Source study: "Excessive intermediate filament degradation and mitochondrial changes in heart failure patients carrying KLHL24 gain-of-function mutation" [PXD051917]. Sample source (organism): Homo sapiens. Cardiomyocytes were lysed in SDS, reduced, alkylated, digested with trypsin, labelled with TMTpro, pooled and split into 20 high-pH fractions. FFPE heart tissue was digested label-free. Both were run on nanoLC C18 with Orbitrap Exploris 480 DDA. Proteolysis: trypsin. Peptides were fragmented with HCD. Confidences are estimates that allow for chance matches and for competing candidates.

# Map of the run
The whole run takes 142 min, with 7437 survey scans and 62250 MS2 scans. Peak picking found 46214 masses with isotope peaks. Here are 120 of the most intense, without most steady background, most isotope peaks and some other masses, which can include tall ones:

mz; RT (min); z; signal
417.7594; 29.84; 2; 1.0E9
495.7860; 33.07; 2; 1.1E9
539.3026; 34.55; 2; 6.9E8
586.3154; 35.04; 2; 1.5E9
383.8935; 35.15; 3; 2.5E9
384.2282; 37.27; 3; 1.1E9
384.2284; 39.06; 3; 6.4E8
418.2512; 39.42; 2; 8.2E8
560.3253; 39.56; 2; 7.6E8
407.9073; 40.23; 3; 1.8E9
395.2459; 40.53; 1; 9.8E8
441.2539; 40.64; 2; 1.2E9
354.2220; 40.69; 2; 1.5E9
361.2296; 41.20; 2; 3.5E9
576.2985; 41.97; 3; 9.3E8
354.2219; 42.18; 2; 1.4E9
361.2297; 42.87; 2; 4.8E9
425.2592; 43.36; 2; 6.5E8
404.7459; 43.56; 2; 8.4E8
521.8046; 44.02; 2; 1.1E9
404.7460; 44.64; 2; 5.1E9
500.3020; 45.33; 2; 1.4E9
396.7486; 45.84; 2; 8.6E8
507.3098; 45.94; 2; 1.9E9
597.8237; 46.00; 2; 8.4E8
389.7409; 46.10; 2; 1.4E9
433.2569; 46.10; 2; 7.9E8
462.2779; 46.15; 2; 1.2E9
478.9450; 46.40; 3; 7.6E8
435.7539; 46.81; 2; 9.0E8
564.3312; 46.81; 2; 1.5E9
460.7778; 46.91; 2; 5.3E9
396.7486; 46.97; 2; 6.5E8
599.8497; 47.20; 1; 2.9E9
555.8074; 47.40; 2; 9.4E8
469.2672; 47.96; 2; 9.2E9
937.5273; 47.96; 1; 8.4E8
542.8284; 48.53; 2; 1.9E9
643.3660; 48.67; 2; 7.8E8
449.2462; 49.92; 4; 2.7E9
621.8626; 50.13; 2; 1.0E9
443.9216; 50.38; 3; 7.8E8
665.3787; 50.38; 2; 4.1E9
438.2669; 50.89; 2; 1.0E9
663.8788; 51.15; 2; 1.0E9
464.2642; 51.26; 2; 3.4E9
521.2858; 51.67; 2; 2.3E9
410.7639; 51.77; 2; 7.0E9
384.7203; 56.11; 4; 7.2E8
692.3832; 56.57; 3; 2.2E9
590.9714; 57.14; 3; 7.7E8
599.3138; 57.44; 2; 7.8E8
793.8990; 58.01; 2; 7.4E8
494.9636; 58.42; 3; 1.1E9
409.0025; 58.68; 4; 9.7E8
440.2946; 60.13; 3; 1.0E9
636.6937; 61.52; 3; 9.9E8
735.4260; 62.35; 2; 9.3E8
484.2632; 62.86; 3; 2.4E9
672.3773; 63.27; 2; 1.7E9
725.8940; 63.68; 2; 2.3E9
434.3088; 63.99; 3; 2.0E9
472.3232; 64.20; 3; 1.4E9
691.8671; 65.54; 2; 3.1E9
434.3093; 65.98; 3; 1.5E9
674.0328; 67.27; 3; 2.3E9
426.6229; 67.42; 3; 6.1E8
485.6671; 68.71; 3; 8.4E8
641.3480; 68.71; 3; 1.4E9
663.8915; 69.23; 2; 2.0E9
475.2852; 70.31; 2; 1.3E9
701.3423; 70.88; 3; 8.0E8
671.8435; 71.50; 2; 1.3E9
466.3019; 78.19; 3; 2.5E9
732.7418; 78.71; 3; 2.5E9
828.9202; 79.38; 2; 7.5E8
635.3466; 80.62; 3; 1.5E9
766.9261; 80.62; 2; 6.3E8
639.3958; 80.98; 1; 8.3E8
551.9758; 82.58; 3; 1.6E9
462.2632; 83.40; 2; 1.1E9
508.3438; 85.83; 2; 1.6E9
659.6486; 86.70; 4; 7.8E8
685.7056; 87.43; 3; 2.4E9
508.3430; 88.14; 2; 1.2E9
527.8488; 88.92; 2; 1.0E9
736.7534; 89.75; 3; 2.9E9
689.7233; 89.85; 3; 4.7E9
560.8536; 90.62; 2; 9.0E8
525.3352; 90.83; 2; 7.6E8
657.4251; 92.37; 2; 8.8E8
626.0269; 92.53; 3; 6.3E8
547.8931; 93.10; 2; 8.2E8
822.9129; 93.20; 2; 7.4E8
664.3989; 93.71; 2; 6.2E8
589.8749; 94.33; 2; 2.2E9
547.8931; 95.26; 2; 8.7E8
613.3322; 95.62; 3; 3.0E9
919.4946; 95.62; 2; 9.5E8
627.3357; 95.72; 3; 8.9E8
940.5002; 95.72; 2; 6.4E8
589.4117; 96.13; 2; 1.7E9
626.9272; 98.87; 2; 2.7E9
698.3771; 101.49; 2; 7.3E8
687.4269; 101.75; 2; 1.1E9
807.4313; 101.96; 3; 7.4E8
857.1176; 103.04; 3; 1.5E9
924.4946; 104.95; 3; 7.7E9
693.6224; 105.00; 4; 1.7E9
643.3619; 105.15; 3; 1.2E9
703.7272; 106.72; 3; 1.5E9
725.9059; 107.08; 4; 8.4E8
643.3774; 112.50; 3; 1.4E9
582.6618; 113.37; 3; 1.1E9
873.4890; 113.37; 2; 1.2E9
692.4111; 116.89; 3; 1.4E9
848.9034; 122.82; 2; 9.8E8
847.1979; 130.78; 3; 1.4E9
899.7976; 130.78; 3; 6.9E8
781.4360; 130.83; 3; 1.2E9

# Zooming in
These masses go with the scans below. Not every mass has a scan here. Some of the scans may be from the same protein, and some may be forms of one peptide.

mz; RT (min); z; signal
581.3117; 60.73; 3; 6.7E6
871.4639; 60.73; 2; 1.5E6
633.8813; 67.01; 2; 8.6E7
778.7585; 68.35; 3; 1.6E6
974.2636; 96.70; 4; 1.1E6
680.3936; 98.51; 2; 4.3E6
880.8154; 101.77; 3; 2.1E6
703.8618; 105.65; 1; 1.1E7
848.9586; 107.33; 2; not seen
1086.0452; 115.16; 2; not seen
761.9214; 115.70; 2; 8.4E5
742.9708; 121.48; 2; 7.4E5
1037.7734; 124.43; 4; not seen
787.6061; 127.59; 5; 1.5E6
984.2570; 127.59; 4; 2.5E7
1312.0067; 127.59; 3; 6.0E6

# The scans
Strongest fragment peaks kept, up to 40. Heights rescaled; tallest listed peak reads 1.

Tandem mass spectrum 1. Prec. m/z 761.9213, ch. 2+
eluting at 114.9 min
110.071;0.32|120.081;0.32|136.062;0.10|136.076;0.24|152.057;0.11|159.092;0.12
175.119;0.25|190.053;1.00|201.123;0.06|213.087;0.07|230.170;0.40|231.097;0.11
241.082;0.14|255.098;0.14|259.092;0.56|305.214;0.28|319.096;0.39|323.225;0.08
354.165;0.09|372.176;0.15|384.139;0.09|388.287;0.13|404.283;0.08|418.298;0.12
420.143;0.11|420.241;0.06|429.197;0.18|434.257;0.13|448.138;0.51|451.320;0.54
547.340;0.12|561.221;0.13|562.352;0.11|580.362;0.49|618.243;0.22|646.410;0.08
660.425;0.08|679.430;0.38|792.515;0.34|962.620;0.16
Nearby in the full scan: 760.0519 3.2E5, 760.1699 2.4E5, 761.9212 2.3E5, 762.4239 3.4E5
Sequence: [+42.0106]-M[+15.9949]EEIGILVEK[+304.2071] (99%)
Labelled peaks: 190.053: b1 | 231.097: internal EE-28 | 241.082: internal EE-18 | 255.098: b2-64 | 259.092: internal EE | 305.214: whole tag | 319.096: b2 | 354.165: internal EEI-18 | 372.176: internal EEI | 384.139: b3-64 | 420.143: a3 | 429.197: internal EEIG | 448.138: b3 | 451.320: y1 | 561.221: b4 | 562.352: y2-18 | 580.362: y2 | 618.243: b5 | 679.430: y3 | 792.515: y4 | 962.620: y6

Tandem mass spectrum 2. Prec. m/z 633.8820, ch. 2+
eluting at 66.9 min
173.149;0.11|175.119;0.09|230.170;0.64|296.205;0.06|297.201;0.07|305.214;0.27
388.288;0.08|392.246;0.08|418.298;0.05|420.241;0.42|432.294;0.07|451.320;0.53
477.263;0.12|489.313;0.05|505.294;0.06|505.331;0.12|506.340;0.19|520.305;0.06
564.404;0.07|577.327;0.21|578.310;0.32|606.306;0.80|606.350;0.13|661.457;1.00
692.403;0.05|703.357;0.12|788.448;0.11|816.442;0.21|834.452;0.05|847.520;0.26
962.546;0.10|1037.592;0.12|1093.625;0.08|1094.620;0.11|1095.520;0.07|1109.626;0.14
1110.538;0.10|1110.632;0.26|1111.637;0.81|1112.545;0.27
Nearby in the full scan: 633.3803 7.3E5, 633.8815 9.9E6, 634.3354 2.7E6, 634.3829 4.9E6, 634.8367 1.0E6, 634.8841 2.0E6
Sequence: none found

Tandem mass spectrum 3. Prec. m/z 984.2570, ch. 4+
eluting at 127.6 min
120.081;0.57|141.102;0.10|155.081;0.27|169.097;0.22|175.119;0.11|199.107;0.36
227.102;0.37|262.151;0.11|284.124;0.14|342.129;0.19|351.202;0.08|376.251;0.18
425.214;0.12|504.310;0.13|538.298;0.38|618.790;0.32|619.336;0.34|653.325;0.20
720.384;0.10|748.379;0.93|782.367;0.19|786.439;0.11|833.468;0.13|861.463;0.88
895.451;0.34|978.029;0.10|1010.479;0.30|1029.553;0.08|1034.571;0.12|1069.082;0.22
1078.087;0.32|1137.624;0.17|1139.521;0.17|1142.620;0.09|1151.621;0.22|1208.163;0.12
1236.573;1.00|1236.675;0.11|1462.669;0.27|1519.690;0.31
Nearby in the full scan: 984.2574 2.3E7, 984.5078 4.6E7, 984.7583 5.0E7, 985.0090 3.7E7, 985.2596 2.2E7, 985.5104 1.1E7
Sequence: [+304.2071]-AQDEIPALSVSRPQTGLSFLGPEPEDLEDLYSR (99%)
Labelled peaks: 120.081: Imm-F | 141.102: internal PA-28 | 155.081: internal GP | 169.097: internal PA | 175.119: y1 | 199.107: internal PE-28 | 227.102: internal PE | 262.151: y2 | 284.124: internal GPE | 342.129: internal PED | 376.251: b1 | 425.214: y3 | 504.310: b2 | 538.298: y4 | 618.790: y10^2+ | 619.336: b3 | 653.325: y5 | 720.384: a4 | 748.379: b4 | 782.367: y6 | 786.439: b12^2+ | 833.468: a5 | 861.463: b5 | 895.451: y7 | 978.029: b16^2+ | 1010.479: y8 | 1029.553: b7 | 1034.571: b17^2+ | 1069.082: b18-18^2+ | 1078.087: b18^2+ | 1139.521: y9 | 1151.621: b19^2+ | 1208.163: b20^2+ | 1236.573: y10 | 1236.675: b21^2+ | 1462.669: y12 | 1519.690: y13

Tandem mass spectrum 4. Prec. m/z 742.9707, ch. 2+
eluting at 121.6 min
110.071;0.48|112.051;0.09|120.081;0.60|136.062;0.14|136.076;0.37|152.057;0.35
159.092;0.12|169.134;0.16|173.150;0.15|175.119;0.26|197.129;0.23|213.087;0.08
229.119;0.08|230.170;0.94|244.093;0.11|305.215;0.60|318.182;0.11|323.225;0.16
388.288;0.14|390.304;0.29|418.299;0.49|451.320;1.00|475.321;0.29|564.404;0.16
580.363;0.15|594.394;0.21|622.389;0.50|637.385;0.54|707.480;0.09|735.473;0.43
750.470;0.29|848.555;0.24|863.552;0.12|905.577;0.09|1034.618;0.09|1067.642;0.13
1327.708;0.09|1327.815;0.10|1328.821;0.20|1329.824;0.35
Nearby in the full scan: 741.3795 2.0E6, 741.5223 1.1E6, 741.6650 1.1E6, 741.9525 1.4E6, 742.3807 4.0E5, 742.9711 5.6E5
Sequence: [+304.2071]-LGFLLGEK[+304.2071] (99%)
Labelled peaks: 120.081: Imm-F | 305.215: whole tag | 318.182: internal GFL | 390.304: a1 | 418.299: b1 | 451.320: y1 | 475.321: b2 | 580.363: y2 | 594.394: a3 | 622.389: b3 | 637.385: y3 | 707.480: a4 | 735.473: b4 | 750.470: y4 | 848.555: b5 | 863.552: y5 | 905.577: b6 | 1034.618: b7 | 1067.642: y7

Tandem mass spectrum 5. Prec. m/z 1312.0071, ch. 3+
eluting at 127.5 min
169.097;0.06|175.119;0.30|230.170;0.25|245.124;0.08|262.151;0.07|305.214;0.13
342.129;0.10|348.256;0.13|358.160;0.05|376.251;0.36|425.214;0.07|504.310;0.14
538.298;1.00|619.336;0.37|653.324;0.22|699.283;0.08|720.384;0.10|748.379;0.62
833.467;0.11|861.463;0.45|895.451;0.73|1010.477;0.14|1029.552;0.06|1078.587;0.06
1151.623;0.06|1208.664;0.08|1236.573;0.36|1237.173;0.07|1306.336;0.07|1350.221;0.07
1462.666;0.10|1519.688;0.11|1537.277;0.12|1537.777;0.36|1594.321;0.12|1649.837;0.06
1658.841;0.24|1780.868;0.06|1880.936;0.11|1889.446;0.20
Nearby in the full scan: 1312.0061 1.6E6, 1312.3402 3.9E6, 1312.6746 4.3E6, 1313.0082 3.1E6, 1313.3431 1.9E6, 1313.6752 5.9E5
The same neutral mass as scan 3, in a different charge state and at about the same time. The peaks in common include that scan's y3, y4, y5, y7, y8, y10, y12 and y13.
Sequence: [+304.2071]-AQDEIPALSVSRPQTGLSFLGPEPEDLEDLYSR (99%)
Labelled peaks: 169.097: internal PA | 175.119: y1 | 245.124: y2-17 | 262.151: y2 | 305.214: whole tag | 342.129: internal PED | 348.256: a1 | 358.160: internal DEI | 376.251: b1 | 425.214: y3 | 504.310: b2 | 538.298: y4 | 619.336: b3 | 653.324: y5 | 699.283: internal PEDLED | 720.384: a4 | 748.379: b4 | 833.467: a5 | 861.463: b5 | 895.451: y7 | 1010.477: y8 | 1029.552: b7 | 1151.623: b19^2+ | 1236.573: y10 | 1306.336: precursor-17^3+ | 1462.666: y12 | 1519.688: y13 | 1537.277: y28^2+ | 1537.777: y28^2+ iso1 | 1649.837: y30-17^2+

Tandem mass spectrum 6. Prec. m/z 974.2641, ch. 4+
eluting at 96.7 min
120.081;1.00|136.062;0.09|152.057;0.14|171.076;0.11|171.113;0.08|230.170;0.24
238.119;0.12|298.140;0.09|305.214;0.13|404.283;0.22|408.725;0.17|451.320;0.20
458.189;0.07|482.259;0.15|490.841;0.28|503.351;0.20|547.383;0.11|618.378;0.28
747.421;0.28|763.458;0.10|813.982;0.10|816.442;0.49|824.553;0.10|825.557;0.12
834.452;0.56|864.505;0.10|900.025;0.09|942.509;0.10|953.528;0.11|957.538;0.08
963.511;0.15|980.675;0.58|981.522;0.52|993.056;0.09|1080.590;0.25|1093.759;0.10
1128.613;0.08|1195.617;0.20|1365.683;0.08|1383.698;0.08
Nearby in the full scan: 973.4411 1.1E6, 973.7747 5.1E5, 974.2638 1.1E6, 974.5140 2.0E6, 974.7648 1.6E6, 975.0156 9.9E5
Sequence: [+304.2071]-VVDESFVDTSPTGPSSADATTSSEELPK[+304.2071]K[+304.2071] (99%)
Labelled peaks: 120.081: Imm-F | 305.214: whole tag | 404.283: b1 | 451.320: y1 | 458.189: internal PSSAD | 490.841: y3^2+ | 503.351: b2 | 547.383: y4^2+ | 618.378: b3 | 747.421: b4 | 763.458: y8^2+ | 813.982: y9^2+ | 816.442: b5-18 | 834.452: b5 | 864.505: y10^2+ | 900.025: y11^2+ | 953.528: a6 | 957.538: y12^2+ | 963.511: b6-18 | 980.675: y3 | 981.522: b6 | 993.056: y13^2+ | 1080.590: b7 | 1093.759: y4 | 1128.613: y16^2+ | 1195.617: b8 | 1365.683: b10-18 | 1383.698: b10

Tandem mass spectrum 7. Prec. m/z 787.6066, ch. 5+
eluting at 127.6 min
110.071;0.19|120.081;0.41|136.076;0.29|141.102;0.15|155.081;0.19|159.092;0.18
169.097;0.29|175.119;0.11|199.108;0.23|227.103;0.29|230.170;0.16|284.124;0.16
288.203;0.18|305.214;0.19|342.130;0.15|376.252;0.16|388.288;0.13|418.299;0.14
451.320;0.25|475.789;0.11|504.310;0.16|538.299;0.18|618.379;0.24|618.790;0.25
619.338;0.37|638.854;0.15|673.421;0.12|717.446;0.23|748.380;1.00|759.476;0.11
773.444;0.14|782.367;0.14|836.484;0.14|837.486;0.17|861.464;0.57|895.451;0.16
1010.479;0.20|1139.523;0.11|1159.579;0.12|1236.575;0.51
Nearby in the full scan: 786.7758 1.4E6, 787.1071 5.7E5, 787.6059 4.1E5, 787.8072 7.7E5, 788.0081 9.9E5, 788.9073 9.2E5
The same neutral mass as scan 3, in a different charge state and at about the same time. The peaks in common include scan 3's y1, y4, y6, y7, y8, y9, y10 and y10^2+.
Sequence: [+304.2071]-AQDEIPALSVSRPQTGLSFLGPEPEDLEDLYSR (90%)
Labelled peaks: 120.081: Imm-F | 136.076: Imm-Y | 141.102: internal PA-28 | 155.081: internal GP | 169.097: internal PA | 175.119: y1 | 199.108: internal PE-28 | 227.103: internal PE | 284.124: internal GPE | 305.214: whole tag | 342.130: internal PED | 376.252: b1 | 504.310: b2 | 538.299: y4 | 618.790: y10^2+ | 619.338: b3 | 748.380: b4 | 782.367: y6 | 861.464: b5 | 895.451: y7 | 1010.479: y8 | 1139.523: y9 | 1236.575: y10

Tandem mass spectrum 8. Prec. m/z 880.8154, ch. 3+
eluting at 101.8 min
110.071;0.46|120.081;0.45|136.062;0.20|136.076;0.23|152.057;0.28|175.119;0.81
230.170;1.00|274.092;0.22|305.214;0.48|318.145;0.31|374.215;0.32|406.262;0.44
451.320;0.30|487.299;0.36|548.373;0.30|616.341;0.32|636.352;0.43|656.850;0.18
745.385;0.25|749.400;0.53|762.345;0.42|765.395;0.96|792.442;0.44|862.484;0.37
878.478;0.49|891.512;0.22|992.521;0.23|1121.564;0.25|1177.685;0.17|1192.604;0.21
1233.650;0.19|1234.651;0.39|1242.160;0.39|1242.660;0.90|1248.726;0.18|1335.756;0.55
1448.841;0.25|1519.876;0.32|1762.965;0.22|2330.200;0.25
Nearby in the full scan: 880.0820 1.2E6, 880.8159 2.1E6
Sequence: [+304.2071]-TTEELNEALSAK[+304.2071]EEIAQR (99%)
Labelled peaks: 175.119: y1 | 305.214: whole tag | 374.215: y3 | 406.262: b1 | 487.299: y4 | 616.341: y5 | 636.352: b3 | 745.385: y6 | 765.395: b4 | 878.478: b5 | 992.521: b6 | 1121.564: b7 | 1177.685: y7 | 1192.604: b8 | 1248.726: y8 | 1335.756: y9 | 1448.841: y10 | 1519.876: y11 | 1762.965: y13

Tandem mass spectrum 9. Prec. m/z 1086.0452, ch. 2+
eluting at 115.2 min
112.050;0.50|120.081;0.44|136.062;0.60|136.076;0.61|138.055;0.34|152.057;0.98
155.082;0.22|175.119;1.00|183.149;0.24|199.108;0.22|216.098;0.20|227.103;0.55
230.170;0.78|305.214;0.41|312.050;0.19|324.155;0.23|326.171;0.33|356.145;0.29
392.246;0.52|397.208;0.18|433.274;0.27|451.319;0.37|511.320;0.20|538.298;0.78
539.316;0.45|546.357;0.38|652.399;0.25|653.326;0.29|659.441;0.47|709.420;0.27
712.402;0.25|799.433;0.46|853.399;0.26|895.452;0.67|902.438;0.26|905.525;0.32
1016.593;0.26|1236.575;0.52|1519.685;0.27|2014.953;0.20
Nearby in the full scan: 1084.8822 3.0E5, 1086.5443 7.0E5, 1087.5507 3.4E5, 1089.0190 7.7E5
Relative to scan 7, this peptide measures about 1762.92 Da lighter. Shared peaks include that scan's y1, y4, y7 and y10.
Sequence: [+304.2071]-SFLGPEPEDLEDLYSR (99%)
Labelled peaks: 120.081: Imm-F | 136.076: Imm-Y | 175.119: y1 | 305.214: whole tag | 324.155: internal PEP | 356.145: internal EPE | 392.246: b1 | 397.208: internal LGPE | 511.320: a2 | 538.298: y4 | 539.316: b2 | 652.399: b3 | 653.326: y5 | 709.420: b4 | 895.452: y7 | 1236.575: y10 | 1519.685: y13

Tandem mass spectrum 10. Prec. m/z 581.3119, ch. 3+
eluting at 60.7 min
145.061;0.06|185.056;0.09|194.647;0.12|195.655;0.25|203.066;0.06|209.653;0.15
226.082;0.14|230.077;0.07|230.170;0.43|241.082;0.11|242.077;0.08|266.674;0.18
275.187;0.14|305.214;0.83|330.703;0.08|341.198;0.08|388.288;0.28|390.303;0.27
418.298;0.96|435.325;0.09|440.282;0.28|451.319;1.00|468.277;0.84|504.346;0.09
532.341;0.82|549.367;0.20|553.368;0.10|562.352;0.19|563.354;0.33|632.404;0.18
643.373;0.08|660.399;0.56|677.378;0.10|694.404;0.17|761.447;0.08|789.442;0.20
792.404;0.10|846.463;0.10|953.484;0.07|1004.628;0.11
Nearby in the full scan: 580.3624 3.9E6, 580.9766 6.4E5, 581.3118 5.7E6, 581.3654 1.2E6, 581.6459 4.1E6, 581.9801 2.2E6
Sequence: [+304.2071]-LNQEGSDNEK[+304.2071] (99%)
Labelled peaks: 145.061: internal GS | 185.056: internal SD-18 | 203.066: internal SD | 230.077: internal DN | 305.214: whole tag | 390.303: a1 | 418.298: b1 | 451.319: y1 | 504.346: a2 | 532.341: b2 | 562.352: y2-18 | 632.404: a3 | 643.373: b3-17 | 660.399: b3 | 677.378: y3-17 | 694.404: y3 | 761.447: a4 | 789.442: b4 | 792.404: y4-17 | 846.463: b5 | 953.484: y6

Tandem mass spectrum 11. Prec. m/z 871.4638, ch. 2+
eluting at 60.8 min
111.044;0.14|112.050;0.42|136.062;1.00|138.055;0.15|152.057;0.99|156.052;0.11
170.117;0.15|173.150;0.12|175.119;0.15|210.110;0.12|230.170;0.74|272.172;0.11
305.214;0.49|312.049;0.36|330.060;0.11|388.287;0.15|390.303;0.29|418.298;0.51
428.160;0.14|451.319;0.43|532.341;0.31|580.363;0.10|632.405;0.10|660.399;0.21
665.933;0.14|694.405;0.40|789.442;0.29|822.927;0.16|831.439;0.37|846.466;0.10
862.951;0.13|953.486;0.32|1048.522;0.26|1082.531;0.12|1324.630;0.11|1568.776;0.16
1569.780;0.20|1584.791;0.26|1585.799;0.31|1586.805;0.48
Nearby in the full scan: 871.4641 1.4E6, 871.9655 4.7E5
Same neutral mass as scan 10, in a different charge state and at about the same time. The peaks in common include scan 10's b1, b2, b3, b4, b5, y1, y3 and y6.
Sequence: [+304.2071]-LNQEGSDNEK[+304.2071] (99%)
Labelled peaks: 305.214: whole tag | 390.303: a1 | 418.298: b1 | 451.319: y1 | 532.341: b2 | 580.363: y2 | 632.405: a3 | 660.399: b3 | 694.405: y3 | 789.442: b4 | 846.466: b5 | 862.951: precursor-17^2+ | 953.486: y6 | 1048.522: b7 | 1082.531: y7 | 1324.630: y9

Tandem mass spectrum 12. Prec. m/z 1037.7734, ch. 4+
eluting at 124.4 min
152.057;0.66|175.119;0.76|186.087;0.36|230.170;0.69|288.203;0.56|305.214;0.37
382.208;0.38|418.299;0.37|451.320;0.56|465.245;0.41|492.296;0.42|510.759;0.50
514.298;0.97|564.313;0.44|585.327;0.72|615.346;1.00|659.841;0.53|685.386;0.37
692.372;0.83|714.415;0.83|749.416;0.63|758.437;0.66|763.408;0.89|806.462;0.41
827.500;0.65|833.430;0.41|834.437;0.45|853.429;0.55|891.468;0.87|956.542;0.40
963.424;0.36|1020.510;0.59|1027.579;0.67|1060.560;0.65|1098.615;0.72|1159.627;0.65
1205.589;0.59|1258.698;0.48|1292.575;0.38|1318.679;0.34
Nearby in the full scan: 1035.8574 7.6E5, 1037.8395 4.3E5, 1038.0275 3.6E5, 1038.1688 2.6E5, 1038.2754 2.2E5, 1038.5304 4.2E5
Sequence: [+304.2071]-C[+57.0215]VQAQEGQLTTQGLMPLGSQESSDSLAAEIVTPEIR (90%)
Labelled peaks: 175.119: y1 | 186.087: internal GQ | 288.203: y2 | 305.214: whole tag | 465.245: b1 | 514.298: y4 | 564.313: b2 | 615.346: y5 | 692.372: b3 | 714.415: y6 | 763.408: b4 | 827.500: y7 | 891.468: b5 | 956.542: y8 | 1020.510: b6 | 1027.579: y9 | 1098.615: y10 | 1205.589: b8 | 1318.679: b9

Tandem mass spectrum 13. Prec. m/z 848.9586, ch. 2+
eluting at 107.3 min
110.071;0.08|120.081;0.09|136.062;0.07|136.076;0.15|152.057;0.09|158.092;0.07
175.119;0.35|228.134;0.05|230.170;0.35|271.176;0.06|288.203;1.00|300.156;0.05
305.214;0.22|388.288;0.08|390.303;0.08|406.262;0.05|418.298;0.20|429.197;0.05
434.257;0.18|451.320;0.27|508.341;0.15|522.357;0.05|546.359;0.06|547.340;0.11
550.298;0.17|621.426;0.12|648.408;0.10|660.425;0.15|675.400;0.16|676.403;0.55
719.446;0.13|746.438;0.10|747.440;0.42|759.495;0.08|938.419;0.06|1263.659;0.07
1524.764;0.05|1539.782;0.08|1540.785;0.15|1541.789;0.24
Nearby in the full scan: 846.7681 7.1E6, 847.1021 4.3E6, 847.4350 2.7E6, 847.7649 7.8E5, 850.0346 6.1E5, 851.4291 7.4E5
Sequence: [+304.2071]-ELLVGSEDFDIR (99%)
Labelled peaks: 120.081: Imm-F | 158.092: y1-17 | 175.119: y1 | 271.176: y2-17 | 288.203: y2 | 305.214: whole tag | 406.262: a1 | 434.257: b1 | 547.340: b2 | 550.298: y4 | 660.425: b3 | 759.495: b4 | 938.419: y8 | 1263.659: y11

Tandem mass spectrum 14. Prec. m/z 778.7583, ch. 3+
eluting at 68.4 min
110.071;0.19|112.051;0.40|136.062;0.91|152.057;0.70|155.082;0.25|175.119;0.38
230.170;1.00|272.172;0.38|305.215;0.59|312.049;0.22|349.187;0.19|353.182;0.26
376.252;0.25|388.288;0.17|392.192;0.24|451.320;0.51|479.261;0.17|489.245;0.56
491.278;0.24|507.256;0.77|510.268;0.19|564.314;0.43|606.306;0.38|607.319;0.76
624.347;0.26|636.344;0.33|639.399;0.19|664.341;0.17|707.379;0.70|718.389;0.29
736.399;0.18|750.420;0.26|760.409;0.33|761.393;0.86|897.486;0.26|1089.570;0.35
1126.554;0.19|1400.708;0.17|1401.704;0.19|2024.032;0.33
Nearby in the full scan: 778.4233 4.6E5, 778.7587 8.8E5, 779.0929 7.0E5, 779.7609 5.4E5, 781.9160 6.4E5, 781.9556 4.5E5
Sequence: unidentified

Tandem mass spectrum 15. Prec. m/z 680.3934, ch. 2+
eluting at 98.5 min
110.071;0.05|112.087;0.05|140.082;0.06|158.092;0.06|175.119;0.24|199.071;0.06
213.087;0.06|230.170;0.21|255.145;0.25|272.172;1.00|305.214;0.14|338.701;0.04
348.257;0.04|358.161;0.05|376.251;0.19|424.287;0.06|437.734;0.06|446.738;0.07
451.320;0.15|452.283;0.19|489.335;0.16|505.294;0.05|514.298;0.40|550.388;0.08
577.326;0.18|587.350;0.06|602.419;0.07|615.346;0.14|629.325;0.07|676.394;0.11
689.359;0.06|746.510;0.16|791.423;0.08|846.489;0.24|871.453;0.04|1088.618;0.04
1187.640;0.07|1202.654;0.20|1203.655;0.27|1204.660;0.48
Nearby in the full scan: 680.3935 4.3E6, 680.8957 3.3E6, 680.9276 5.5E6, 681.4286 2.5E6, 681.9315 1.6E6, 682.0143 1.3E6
Sequence: [+304.2071]-AIIEDLEPR (99%)
Labelled peaks: 112.087: Imm-R-17 | 158.092: y1-17 | 175.119: y1 | 255.145: y2-17 | 272.172: y2 | 305.214: whole tag | 348.257: a1 | 358.161: internal IED | 376.251: b1 | 489.335: b2 | 514.298: y4 | 602.419: b3 | 629.325: y5 | 846.489: b5 | 871.453: y7 | 1088.618: b7

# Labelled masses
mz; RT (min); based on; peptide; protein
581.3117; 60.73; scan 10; [+304.2071]-LNQEGSDNEK[+304.2071]; HOOK3
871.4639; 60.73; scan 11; [+304.2071]-LNQEGSDNEK[+304.2071]; HOOK3
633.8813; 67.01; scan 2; no label; -
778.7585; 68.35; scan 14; no label; -
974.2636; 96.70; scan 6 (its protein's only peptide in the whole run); [+304.2071]-VVDESFVDTSPTGPSSADATTSSEELPK[+304.2071]K[+304.2071]; POLR3H (rests on one peptide)
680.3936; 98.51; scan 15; [+304.2071]-AIIEDLEPR; HOOK3
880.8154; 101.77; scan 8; [+304.2071]-TTEELNEALSAK[+304.2071]EEIAQR; HOOK3
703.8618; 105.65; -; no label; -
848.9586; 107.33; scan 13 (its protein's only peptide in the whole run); [+304.2071]-ELLVGSEDFDIR; BBS2 (rests on one peptide)
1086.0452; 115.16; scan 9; [+304.2071]-SFLGPEPEDLEDLYSR; PSMC4
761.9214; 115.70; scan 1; [+42.0106]-M[+15.9949]EEIGILVEK[+304.2071]; PSMC4
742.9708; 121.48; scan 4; [+304.2071]-LGFLLGEK[+304.2071]; TANC2
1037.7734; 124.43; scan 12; [+304.2071]-C[+57.0215]VQAQEGQLTTQGLMPLGSQESSDSLAAEIVTPEIR; HOOK3
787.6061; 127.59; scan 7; [+304.2071]-AQDEIPALSVSRPQTGLSFLGPEPEDLEDLYSR; PSMC4
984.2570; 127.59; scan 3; [+304.2071]-AQDEIPALSVSRPQTGLSFLGPEPEDLEDLYSR; PSMC4
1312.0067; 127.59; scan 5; [+304.2071]-AQDEIPALSVSRPQTGLSFLGPEPEDLEDLYSR; PSMC4

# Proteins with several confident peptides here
- Scans 1, 3, 5, 7 and 9: 3 peptides of 26S proteasome regulatory subunit 6B (PSMC4, P43686). These scans cover residues 1-43 of its 418 residues.
- Scans 8, 10, 11, 12 and 15: 4 peptides of Protein Hook homolog 3 (HOOK3, Q86VS8). These scans cover residues 181-198, 429-464, 479-488 and 567-575 of its 718 residues.